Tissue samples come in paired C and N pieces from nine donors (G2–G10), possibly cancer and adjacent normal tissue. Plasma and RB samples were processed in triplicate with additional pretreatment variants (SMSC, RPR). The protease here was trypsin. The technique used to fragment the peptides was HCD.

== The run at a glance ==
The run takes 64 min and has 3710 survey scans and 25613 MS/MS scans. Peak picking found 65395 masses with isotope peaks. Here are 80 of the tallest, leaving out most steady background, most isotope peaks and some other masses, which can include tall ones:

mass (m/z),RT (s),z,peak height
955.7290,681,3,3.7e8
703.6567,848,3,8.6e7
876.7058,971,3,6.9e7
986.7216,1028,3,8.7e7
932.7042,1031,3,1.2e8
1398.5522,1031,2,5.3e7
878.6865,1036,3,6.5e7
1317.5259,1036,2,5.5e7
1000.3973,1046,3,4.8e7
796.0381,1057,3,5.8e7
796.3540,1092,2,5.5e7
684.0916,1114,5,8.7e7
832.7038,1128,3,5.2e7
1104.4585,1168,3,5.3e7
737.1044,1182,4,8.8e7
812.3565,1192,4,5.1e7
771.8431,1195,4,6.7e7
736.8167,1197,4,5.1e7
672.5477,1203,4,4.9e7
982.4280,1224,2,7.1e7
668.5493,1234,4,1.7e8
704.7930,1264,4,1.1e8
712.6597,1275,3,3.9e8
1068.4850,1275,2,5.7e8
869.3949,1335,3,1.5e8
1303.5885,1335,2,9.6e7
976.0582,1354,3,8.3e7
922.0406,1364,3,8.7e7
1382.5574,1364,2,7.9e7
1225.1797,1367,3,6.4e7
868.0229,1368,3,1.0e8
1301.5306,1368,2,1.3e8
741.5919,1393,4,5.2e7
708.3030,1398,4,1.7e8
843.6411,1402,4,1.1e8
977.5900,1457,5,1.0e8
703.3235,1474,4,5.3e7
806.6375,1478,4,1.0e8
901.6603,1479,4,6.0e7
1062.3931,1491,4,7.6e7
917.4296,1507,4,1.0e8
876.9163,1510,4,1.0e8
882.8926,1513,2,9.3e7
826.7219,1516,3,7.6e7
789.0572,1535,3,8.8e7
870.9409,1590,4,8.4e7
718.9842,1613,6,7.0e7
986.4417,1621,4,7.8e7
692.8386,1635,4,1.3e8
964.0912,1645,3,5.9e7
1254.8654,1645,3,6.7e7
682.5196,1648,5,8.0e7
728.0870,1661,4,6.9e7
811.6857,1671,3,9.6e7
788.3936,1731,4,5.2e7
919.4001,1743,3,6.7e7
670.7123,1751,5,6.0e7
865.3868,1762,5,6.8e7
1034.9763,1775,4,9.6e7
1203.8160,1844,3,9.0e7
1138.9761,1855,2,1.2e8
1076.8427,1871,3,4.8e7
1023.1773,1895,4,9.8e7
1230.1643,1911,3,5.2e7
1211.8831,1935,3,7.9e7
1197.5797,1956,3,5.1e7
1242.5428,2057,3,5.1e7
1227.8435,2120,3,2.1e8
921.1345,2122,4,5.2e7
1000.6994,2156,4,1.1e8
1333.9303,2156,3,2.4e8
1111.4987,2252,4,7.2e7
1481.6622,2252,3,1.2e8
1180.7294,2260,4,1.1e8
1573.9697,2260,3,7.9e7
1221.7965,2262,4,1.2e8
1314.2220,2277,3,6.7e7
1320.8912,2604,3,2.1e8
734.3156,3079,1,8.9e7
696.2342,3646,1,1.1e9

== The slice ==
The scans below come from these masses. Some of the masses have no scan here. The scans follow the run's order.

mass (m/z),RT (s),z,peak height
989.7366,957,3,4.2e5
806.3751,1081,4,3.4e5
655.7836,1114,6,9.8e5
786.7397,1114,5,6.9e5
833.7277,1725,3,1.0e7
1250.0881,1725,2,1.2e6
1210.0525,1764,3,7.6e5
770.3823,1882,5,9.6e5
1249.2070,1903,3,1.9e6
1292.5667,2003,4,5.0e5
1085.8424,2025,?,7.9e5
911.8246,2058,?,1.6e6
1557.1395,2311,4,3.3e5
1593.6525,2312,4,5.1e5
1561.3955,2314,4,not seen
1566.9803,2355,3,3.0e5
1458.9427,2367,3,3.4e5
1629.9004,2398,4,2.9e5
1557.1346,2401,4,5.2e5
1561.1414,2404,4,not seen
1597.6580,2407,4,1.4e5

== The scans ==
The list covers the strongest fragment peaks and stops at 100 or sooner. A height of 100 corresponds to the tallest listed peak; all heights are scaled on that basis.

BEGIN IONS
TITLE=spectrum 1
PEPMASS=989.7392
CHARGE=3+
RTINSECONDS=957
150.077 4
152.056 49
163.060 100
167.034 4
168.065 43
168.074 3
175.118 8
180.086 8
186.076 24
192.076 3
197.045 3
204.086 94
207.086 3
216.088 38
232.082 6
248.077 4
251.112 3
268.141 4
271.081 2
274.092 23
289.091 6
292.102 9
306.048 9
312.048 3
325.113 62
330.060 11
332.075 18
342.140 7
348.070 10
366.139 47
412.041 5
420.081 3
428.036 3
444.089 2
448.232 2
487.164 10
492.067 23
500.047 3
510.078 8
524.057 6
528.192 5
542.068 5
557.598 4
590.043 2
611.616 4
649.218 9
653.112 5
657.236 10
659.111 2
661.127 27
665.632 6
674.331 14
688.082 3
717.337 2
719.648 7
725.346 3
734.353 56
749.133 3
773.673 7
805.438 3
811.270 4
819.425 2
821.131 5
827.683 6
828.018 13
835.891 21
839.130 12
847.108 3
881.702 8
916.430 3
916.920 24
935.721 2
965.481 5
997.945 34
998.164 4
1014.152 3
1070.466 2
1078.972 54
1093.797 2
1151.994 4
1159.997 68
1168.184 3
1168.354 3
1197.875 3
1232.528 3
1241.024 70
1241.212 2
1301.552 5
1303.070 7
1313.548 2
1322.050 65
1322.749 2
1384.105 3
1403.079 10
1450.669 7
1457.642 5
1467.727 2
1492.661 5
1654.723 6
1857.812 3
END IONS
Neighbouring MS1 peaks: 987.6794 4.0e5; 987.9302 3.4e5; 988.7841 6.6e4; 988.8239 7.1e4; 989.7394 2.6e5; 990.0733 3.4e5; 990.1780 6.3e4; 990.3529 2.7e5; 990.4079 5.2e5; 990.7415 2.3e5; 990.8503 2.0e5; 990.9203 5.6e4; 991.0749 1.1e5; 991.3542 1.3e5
ID: QRYPANC[+57.0215]TVR carrying about 1703 Da of N-glycan of unsettled composition
Match confidence: 90%
Other candidates: none found
Marked peaks: 175.12 y1 | 268.14 y4++ | 448.23 b3 | 168.07 oxonium HexNAc-2H2O | 186.08 oxonium HexNAc-H2O | 204.09 oxonium HexNAc | 366.14 oxonium HexHexNAc | 528.19 oxonium Hex2HexNAc | 557.60 Y2+++ | 611.62 Y3+++ | 665.63 Y4+++ | 719.65 Y5+++ | 734.35 Y1++ | 835.89 Y2++ | 916.92 Y3++ | 997.95 Y4++ | 1078.97 Y5++ | 1467.73 Y1

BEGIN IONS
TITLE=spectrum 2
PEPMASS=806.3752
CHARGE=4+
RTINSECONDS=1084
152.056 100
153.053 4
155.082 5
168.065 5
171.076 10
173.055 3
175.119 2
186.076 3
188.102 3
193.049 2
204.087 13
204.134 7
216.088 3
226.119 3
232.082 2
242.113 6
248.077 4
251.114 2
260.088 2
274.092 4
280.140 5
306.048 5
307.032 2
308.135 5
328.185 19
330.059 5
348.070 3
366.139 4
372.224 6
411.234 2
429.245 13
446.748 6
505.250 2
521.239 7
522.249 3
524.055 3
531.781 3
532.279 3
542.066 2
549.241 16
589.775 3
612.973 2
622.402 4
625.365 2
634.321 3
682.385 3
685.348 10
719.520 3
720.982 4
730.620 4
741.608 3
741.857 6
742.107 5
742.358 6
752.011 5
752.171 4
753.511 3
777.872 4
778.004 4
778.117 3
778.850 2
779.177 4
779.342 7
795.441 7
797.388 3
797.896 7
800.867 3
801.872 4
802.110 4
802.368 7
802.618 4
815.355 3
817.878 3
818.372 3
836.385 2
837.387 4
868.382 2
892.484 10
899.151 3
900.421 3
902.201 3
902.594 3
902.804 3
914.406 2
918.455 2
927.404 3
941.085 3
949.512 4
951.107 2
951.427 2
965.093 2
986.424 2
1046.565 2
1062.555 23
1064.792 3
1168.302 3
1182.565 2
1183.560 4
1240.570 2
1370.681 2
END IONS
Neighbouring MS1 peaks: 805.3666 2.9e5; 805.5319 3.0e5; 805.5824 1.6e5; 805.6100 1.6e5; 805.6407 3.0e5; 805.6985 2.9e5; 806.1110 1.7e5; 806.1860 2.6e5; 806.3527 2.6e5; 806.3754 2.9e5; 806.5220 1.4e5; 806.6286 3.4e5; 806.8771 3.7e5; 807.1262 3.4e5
ID: DGSP[+15.9949]GGKGDRGENGSP[+15.9949]GAPGAP[+15.9949]GHP[+15.9949]GPP[+15.9949]GPVGPAGK
Match confidence: 30%
Other candidates: none found
Marked peaks: 204.13 y2 | 372.22 y4 | 429.25 y5 | 625.37 y7 | 682.39 y8 | 795.44 y9 | 892.48 y10 | 446.75 y10++ | 949.51 y11 | 1062.56 y12 | 531.78 y12++ | 685.35 y15++ | 797.90 y18++ | 532.28 y18+++ | 918.46 y21++ | 741.61 y33++++ | 173.06 b2 | 260.09 b3 | 308.14 b7++ | 779.34 b17++ | 927.40 b21++ | 720.98 b24+++ | 951.11 b32+++ | 801.87 precursor-H2O++++ | 802.11 precursor-NH3++++ | 226.12 internal GAP | 242.11 internal P[+15.9949]GA | 741.86 y33++++ 13C | 742.11 y33++++ 13C2 | 742.36 y33++++ 13C3 | 802.37 precursor-NH3++++ 13C | 802.62 precursor-NH3++++ 13C2

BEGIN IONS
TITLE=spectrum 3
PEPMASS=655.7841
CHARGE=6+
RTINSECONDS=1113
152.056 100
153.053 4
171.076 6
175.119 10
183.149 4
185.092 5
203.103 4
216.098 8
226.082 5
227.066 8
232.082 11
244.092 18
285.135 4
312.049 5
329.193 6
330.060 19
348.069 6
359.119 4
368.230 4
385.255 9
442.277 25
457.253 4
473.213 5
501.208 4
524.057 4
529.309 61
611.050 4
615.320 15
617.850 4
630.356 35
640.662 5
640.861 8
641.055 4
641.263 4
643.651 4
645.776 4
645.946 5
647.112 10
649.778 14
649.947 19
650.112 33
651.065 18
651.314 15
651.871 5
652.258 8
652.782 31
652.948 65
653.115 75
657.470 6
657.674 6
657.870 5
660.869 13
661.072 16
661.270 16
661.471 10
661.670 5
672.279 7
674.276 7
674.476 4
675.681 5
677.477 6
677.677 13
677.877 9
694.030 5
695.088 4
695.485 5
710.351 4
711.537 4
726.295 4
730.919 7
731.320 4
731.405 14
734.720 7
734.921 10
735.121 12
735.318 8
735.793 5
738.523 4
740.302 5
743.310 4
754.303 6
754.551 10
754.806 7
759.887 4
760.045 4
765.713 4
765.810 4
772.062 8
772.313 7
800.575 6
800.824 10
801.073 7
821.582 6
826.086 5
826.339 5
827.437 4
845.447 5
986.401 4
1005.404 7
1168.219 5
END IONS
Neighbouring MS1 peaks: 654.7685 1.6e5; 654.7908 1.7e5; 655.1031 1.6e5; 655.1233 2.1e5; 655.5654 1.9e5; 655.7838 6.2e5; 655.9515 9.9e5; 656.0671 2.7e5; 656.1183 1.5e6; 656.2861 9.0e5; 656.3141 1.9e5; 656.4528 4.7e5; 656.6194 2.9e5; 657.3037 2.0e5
ID: DQDTFHPSGGSHTTHGSESDGHSHGSQEGGANTTSGPIR
Match confidence: 90%
Other candidates: none found
Marked peaks: 175.12 y1 | 385.26 y3 | 442.28 y4 | 529.31 y5 | 630.36 y6 | 731.41 y7 | 845.45 y8 | 244.09 b2 | 359.12 b3 | 986.40 b29+++ | 1005.40 b30+++ | 368.23 y3-NH3 | 827.44 y8-H2O | 226.08 b2-H2O | 227.07 b2-NH3 | 216.10 a2 | 652.78 precursor-H2O^6 | 652.95 precursor-NH3^6 | 501.21 internal DTFH | 653.12 precursor-NH3^6 13C

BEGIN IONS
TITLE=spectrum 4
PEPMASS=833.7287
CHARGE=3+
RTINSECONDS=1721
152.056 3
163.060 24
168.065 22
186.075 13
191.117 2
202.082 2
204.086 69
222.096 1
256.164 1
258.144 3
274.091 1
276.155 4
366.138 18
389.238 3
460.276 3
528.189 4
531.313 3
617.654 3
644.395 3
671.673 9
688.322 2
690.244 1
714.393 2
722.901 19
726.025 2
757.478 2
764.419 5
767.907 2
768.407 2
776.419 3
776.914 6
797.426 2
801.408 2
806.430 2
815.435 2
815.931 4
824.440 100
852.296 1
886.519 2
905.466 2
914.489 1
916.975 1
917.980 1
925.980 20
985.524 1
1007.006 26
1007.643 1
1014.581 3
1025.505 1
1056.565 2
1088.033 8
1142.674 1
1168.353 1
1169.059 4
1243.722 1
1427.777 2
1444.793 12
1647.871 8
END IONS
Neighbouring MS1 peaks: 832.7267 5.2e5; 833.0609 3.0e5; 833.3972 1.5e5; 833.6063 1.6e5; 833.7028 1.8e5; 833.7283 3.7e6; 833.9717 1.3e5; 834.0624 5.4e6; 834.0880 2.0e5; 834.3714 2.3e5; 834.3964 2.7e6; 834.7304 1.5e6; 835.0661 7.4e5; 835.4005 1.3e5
ID: N[+1054.3700]STKQEILAALEK
Match confidence: 90%
Other candidates: none found
Marked peaks: 276.16 y2 | 389.24 y3 | 460.28 y4 | 531.31 y5 | 644.40 y6 | 757.48 y7 | 886.52 y8 | 1014.58 y9 | 1142.67 y10 | 1243.72 y11 | 202.08 b2 | 688.32 b6 | 801.41 b7 | 914.49 b8 | 985.52 b9 | 1056.57 b10 | 258.14 y2-H2O | 168.07 oxonium HexNAc-2H2O | 186.08 oxonium HexNAc-H2O | 204.09 oxonium HexNAc | 366.14 oxonium HexHexNAc | 528.19 oxonium Hex2HexNAc | 617.65 Y2+++ | 671.67 Y3+++ | 722.90 Y0++ | 824.44 Y1++ | 925.98 Y2++ | 1007.01 Y3++ | 1088.03 Y4++ | 1169.06 Y5++ | 1444.79 Y0 | 1647.87 Y1 | 256.16 internal LAA

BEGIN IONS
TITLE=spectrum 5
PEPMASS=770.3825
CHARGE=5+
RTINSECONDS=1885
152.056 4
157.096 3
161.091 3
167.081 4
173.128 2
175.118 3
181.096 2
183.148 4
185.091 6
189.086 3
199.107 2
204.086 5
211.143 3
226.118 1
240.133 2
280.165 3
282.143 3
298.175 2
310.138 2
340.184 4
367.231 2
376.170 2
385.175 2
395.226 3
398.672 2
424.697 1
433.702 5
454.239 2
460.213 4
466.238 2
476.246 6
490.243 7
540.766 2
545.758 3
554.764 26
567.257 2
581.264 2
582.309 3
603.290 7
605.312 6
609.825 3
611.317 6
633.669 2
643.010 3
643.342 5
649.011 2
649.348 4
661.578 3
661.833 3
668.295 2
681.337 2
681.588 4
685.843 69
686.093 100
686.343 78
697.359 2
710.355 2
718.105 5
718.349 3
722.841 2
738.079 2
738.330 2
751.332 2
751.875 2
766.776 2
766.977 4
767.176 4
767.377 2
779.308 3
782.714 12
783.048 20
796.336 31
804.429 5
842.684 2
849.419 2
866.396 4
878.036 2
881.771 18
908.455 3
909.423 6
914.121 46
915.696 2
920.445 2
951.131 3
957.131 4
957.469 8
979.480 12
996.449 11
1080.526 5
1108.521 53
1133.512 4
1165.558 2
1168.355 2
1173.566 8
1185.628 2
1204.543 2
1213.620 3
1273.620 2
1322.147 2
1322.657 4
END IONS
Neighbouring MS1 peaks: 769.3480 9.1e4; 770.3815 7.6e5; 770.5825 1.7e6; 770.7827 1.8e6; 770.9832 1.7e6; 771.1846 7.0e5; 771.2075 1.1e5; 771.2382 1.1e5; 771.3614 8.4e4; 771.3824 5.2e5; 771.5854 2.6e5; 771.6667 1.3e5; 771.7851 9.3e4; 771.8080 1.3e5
ID: TSDRPPDPLEPPSLPAERPGPPTPAAAHSIPYNSC[+57.0215]R
Match confidence: 90%
Other candidates: none found
Marked peaks: 175.12 y1 | 796.34 y6 | 398.67 y6++ | 909.42 y7 | 996.45 y8 | 1133.51 y9 | 567.26 y9++ | 1204.54 y10 | 1173.57 y22++ | 782.71 y22+++ | 1273.62 y24++ | 849.42 y24+++ | 1322.15 y25++ | 881.77 y25+++ | 914.12 y26+++ | 957.13 y27+++ | 189.09 b2 | 460.21 b4 | 385.18 b7++ | 866.40 b8 | 433.70 b8++ | 979.48 b9 | 490.24 b9++ | 1108.52 b10 | 554.76 b10++ | 603.29 b11++ | 751.88 b14++ | 1322.66 b26++ | 779.31 y6-NH3 | 1080.53 y20-H2O++ | 751.33 b7-H2O | 376.17 b7-H2O++ | 424.70 b8-H2O++ | 545.76 b10-H2O++ | 161.09 a2 | 766.78 precursor-H2O^5 | 766.98 precursor-NH3^5 | 157.10 internal PS-CO | 167.08 internal PS-H2O | 181.10 internal PT-H2O | 183.15 internal PL-CO | 185.09 internal PS | 199.11 internal PT | 211.14 internal PL | 240.13 internal PAA | 280.17 internal PSL-H2O | 282.14 internal PPS | 298.18 internal PSL | 310.14 internal PPD | 340.18 internal PLE | 395.23 internal PPSL | 454.24 internal PAER | 466.24 internal DRPP | 767.18 precursor-NH3^5 13C | 767.38 precursor-NH3^5 13C2 | 783.05 y22+++ 13C | 957.47 y27+++ 13C

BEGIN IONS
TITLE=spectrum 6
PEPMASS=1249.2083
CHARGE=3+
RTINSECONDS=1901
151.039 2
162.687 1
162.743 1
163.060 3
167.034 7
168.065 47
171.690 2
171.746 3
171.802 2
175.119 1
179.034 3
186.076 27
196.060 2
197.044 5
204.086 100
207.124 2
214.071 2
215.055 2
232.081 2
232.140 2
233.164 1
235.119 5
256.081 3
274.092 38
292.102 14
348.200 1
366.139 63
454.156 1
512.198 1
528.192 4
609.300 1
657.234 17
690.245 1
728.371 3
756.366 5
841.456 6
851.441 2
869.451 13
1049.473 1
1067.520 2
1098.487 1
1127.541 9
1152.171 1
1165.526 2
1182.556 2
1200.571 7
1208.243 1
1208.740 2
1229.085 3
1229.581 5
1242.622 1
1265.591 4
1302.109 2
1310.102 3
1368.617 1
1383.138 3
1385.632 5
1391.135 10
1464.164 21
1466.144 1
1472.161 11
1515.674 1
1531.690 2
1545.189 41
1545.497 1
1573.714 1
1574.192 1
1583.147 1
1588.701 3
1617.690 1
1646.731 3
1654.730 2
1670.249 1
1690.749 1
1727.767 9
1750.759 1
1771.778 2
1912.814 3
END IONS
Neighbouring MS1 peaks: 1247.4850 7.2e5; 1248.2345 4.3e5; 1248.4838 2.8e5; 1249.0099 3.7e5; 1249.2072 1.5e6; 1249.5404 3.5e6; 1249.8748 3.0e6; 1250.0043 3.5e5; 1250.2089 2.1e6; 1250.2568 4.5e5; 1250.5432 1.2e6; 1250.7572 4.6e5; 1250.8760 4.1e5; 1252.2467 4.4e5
ID: FLSSSPHLPPSSYFN[+1694.6027]ASGR
Match confidence: 90%
Other candidates: none found
Marked peaks: 175.12 y1 | 232.14 y2 | 1182.56 y11 | 756.37 b7 | 869.45 b8 | 1165.53 y11-NH3 | 851.44 b8-H2O | 233.16 a2 | 728.37 a7 | 841.46 a8 | 168.07 oxonium HexNAc-2H2O | 186.08 oxonium HexNAc-H2O | 204.09 oxonium HexNAc | 274.09 oxonium NeuAc-H2O | 292.10 oxonium NeuAc | 366.14 oxonium HexHexNAc | 512.20 oxonium HexHexNAcFuc | 528.19 oxonium Hex2HexNAc | 657.23 oxonium HexHexNAcNeuAc | 1127.54 Y1++ | 1200.57 Y1+Fuc++ | 1229.09 Y2++ | 1302.11 Y2+Fuc++ | 1310.10 Y3++ | 1391.14 Y4++ | 1472.16 Y5++ | 207.12 internal PH-CO | 235.12 internal PH | 348.20 internal PHL | 1229.58 Y2++ 13C

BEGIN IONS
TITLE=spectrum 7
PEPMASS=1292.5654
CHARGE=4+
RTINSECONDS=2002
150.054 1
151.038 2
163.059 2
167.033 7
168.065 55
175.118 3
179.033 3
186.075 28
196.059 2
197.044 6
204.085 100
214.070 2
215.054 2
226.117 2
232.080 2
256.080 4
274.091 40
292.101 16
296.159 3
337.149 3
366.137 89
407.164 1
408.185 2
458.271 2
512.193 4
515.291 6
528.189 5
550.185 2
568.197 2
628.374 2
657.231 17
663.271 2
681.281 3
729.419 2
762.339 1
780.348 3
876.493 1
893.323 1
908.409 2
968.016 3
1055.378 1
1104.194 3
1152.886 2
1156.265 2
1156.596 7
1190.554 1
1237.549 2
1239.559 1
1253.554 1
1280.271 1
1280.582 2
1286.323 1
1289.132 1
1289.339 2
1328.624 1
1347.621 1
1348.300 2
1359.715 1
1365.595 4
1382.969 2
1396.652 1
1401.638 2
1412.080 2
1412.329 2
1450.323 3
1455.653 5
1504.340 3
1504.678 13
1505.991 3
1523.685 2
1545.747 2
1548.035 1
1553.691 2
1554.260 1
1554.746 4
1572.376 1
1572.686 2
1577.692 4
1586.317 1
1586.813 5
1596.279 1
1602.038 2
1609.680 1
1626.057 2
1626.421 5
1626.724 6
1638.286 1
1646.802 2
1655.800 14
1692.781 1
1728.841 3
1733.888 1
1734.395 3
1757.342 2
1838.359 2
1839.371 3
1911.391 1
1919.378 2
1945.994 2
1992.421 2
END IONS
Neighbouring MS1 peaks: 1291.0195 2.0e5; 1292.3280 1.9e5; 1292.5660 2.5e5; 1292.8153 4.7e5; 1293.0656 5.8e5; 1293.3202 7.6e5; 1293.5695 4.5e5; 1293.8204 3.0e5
ID: EGEHDLVQGSGQQPQAGLSQAN[+2059.7349]FTLGPVSR
Match confidence: 90%
Other candidates: none found
Marked peaks: 175.12 y1 | 458.27 y4 | 515.29 y5 | 628.37 y6 | 729.42 y7 | 876.49 y8 | 568.20 b5 | 681.28 b6 | 780.35 b7 | 908.41 b8 | 1237.55 b12 | 1365.60 b13 | 550.19 b5-H2O | 663.27 b6-H2O | 762.34 b7-H2O | 1572.69 b15-H2O | 168.07 oxonium HexNAc-2H2O | 186.08 oxonium HexNAc-H2O | 204.09 oxonium HexNAc | 274.09 oxonium NeuAc-H2O | 292.10 oxonium NeuAc | 366.14 oxonium HexHexNAc | 512.19 oxonium HexHexNAcFuc | 528.19 oxonium Hex2HexNAc | 657.23 oxonium HexHexNAcNeuAc | 1104.19 Y1+++ | 1152.89 Y1+Fuc+++ | 1554.26 Y0++ | 1655.80 Y1++ | 1757.34 Y2++ | 1838.36 Y3++ | 1919.38 Y4++ | 226.12 internal QP

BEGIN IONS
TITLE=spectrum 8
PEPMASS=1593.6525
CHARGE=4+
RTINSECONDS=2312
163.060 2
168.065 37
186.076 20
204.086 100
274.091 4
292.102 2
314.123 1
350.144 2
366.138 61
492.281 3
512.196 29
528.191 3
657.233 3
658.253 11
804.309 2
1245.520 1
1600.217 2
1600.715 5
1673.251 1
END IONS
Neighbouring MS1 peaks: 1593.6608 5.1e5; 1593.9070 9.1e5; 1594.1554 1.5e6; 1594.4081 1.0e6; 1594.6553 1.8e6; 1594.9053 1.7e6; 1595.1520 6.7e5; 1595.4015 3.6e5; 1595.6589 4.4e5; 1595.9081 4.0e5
ID: unknown

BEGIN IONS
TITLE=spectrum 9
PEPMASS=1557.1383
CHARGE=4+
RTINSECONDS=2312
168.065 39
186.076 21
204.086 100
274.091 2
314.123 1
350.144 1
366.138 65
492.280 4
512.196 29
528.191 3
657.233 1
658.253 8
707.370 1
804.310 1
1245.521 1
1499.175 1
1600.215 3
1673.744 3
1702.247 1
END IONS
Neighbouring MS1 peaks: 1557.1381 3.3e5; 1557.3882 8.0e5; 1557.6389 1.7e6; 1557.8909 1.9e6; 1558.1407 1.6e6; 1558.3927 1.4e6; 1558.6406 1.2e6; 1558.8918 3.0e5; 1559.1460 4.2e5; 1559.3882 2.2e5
ID: unidentified

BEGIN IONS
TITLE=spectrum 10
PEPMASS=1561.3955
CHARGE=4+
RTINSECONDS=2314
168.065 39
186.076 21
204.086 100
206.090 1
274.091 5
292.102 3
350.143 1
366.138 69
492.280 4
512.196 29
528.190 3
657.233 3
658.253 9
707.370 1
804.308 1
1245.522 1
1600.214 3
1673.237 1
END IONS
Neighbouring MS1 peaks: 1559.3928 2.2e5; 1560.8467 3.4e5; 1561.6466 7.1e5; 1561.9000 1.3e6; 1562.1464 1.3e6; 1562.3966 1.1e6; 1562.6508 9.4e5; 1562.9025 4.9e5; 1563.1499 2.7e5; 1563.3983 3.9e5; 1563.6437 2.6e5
ID: no reliable match

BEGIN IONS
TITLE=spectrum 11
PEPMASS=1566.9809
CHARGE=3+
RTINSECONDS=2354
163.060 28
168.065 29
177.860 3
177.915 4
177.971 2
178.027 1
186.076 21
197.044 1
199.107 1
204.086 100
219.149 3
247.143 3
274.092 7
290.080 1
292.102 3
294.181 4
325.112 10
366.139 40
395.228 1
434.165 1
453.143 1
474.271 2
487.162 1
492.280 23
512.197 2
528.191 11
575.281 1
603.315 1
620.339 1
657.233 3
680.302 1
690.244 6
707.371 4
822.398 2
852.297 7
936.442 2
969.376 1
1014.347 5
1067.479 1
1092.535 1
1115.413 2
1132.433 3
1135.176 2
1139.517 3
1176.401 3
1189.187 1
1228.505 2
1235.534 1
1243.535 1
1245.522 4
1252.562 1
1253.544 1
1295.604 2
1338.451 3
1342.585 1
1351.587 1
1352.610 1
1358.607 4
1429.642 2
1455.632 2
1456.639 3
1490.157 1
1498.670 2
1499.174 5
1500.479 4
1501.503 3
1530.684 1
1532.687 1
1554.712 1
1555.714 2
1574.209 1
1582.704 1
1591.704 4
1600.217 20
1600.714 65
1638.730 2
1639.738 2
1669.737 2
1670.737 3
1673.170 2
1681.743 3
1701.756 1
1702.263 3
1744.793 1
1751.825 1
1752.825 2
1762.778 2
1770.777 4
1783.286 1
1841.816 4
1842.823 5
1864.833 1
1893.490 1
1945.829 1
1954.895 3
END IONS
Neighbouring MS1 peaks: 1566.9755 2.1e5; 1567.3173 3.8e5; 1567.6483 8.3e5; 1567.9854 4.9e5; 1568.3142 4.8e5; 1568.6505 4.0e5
ID: FVFDGNC[+57.0215]EYILATDVC[+57.0215]GVNDSQPTFK with an N-glycan of about 1703 Da, composition not settled
Match confidence: 90%
Other candidates: none found
Marked peaks: 294.18 y2 | 395.23 y3 | 492.28 y4 | 620.34 y5 | 707.37 y6 | 822.40 y7 | 936.44 y8 | 1092.54 y10 | 1252.56 y11 | 1638.73 y15 | 1751.83 y16 | 247.14 b2 | 680.30 b6 | 969.38 b8 | 1132.43 b9 | 1245.52 b10 | 1358.61 b11 | 1429.64 b12 | 1530.68 b13 | 1744.79 b15 | 474.27 y4-H2O | 603.32 y5-NH3 | 1235.53 y11-NH3 | 1115.41 b9-NH3 | 1228.51 b10-NH3 | 219.15 a2 | 168.07 oxonium HexNAc-2H2O | 186.08 oxonium HexNAc-H2O | 204.09 oxonium HexNAc | 366.14 oxonium HexHexNAc | 528.19 oxonium Hex2HexNAc | 1498.67 Y0++ | 1600.22 Y1++ | 1701.76 Y2++ | 199.11 internal PT | 290.08 internal C[+57.0215]E | 434.17 internal FDGN | 453.14 internal C[+57.0215]EY | 1499.17 Y0++ 13C | 1600.71 Y1++ 13C | 1639.74 y15 13C | 1702.26 Y2++ 13C | 1752.83 y16 13C

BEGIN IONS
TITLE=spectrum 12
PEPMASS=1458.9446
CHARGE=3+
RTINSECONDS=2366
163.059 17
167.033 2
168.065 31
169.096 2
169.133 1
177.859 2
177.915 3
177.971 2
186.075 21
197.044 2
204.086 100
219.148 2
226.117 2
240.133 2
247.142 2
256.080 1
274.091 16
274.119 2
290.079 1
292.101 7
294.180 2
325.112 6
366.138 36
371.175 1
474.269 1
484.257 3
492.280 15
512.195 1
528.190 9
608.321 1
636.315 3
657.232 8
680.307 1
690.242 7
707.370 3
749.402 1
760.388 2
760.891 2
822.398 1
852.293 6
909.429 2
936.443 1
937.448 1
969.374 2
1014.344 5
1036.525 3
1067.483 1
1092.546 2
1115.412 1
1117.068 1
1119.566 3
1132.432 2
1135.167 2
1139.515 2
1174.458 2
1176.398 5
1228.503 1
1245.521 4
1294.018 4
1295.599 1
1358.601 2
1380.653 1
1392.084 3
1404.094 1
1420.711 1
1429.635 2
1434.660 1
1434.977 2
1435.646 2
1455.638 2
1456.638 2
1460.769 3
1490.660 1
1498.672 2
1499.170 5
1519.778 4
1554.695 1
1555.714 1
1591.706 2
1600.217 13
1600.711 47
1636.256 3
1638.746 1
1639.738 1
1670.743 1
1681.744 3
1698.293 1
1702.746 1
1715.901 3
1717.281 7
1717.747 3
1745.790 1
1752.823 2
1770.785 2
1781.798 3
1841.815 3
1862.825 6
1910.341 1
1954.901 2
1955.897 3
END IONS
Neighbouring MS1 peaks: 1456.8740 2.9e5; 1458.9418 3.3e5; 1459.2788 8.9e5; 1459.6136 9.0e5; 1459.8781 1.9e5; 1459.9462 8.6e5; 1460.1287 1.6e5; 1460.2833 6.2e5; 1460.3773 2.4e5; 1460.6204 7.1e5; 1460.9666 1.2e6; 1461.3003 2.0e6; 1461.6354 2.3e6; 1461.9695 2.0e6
ID: FVFDGNC[+57.0215]EYILATDVC[+57.0215]GVNDSQPTFK plus an N-glycan near 1378 Da; its composition is open
Match confidence: 90%
Other candidates: none found
Marked peaks: 294.18 y2 | 492.28 y4 | 707.37 y6 | 822.40 y7 | 936.44 y8 | 1092.55 y10 | 1638.75 y15 | 247.14 b2 | 680.31 b6 | 969.37 b8 | 1132.43 b9 | 1245.52 b10 | 1358.60 b11 | 1429.64 b12 | 474.27 y4-H2O | 1115.41 b9-NH3 | 1228.50 b10-NH3 | 219.15 a2 | 168.07 oxonium HexNAc-2H2O | 186.08 oxonium HexNAc-H2O | 204.09 oxonium HexNAc | 366.14 oxonium HexHexNAc | 528.19 oxonium Hex2HexNAc | 1498.67 Y0++ | 1600.22 Y1++ | 226.12 internal QP | 290.08 internal C[+57.0215]E | 937.45 y8 13C | 1499.17 Y0++ 13C | 1639.74 y15 13C

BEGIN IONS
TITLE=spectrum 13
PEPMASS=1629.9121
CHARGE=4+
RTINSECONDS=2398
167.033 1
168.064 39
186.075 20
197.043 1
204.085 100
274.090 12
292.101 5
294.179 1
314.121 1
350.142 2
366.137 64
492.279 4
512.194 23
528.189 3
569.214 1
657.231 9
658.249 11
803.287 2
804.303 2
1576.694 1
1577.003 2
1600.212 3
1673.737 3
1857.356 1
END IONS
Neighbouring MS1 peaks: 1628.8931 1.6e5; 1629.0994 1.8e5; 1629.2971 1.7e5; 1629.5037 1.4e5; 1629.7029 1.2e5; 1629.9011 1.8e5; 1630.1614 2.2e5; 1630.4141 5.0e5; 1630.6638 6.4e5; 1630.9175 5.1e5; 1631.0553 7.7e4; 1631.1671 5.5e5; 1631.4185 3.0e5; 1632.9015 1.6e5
ID: unassigned

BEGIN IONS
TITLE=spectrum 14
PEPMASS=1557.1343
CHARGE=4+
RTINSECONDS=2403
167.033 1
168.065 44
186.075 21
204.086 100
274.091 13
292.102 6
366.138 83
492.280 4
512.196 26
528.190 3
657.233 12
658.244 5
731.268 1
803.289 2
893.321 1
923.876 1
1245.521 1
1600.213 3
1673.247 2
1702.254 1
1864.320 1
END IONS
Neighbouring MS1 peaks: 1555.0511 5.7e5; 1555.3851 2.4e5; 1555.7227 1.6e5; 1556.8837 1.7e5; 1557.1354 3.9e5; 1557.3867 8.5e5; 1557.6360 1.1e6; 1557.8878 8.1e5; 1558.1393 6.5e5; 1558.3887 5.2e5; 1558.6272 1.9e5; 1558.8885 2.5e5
ID: none found

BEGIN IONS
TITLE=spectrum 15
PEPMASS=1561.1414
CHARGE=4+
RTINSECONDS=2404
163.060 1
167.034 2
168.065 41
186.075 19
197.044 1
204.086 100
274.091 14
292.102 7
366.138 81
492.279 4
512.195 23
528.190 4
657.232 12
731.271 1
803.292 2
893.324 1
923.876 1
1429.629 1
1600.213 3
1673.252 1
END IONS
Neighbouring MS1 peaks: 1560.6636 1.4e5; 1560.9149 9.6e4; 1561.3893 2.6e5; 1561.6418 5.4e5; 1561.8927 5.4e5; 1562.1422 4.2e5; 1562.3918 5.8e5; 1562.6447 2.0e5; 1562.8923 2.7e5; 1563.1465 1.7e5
ID: no reliable match

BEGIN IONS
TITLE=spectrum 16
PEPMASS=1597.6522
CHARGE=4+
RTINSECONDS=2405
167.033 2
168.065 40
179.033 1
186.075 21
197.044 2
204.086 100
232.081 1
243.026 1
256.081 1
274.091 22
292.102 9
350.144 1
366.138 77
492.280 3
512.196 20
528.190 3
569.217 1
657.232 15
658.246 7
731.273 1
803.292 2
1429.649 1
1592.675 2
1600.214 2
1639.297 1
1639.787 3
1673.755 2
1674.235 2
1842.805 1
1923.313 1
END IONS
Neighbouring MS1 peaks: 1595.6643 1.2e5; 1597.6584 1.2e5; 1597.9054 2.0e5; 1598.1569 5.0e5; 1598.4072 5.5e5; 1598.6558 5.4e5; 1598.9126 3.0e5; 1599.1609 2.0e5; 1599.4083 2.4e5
ID: not identified

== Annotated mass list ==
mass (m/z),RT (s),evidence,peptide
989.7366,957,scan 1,"QRYPANC[+57.0215]TVR, glycosylated (about 1703 Da of glycan, composition uncertain)"
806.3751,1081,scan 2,DGSP[+15.9949]GGKGDRGENGSP[+15.9949]GAPGAP[+15.9949]GHP[+15.9949]GPP[+15.9949]GPVGPAGK (only a guess)
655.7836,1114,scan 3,DQDTFHPSGGSHTTHGSESDGHSHGSQEGGANTTSGPIR
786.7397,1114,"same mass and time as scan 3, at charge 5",DQDTFHPSGGSHTTHGSESDGHSHGSQEGGANTTSGPIR
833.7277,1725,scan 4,N[+1054.3700]STKQEILAALEK
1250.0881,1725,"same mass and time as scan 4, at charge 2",N[+1054.3700]STKQEILAALEK
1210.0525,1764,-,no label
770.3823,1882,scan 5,TSDRPPDPLEPPSLPAERPGPPTPAAAHSIPYNSC[+57.0215]R
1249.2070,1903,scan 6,FLSSSPHLPPSSYFN[+1694.6027]ASGR
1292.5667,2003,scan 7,EGEHDLVQGSGQQPQAGLSQAN[+2059.7349]FTLGPVSR
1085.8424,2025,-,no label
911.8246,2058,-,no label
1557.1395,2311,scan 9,no label
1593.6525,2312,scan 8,no label
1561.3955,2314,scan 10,no label
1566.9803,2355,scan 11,"FVFDGNC[+57.0215]EYILATDVC[+57.0215]GVNDSQPTFK with an N-glycan of about 1703 Da, composition not settled"
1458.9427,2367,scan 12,FVFDGNC[+57.0215]EYILATDVC[+57.0215]GVNDSQPTFK plus an N-glycan near 1378 Da; its composition is open
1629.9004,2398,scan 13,no label
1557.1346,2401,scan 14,no label
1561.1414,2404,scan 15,no label
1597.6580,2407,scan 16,no label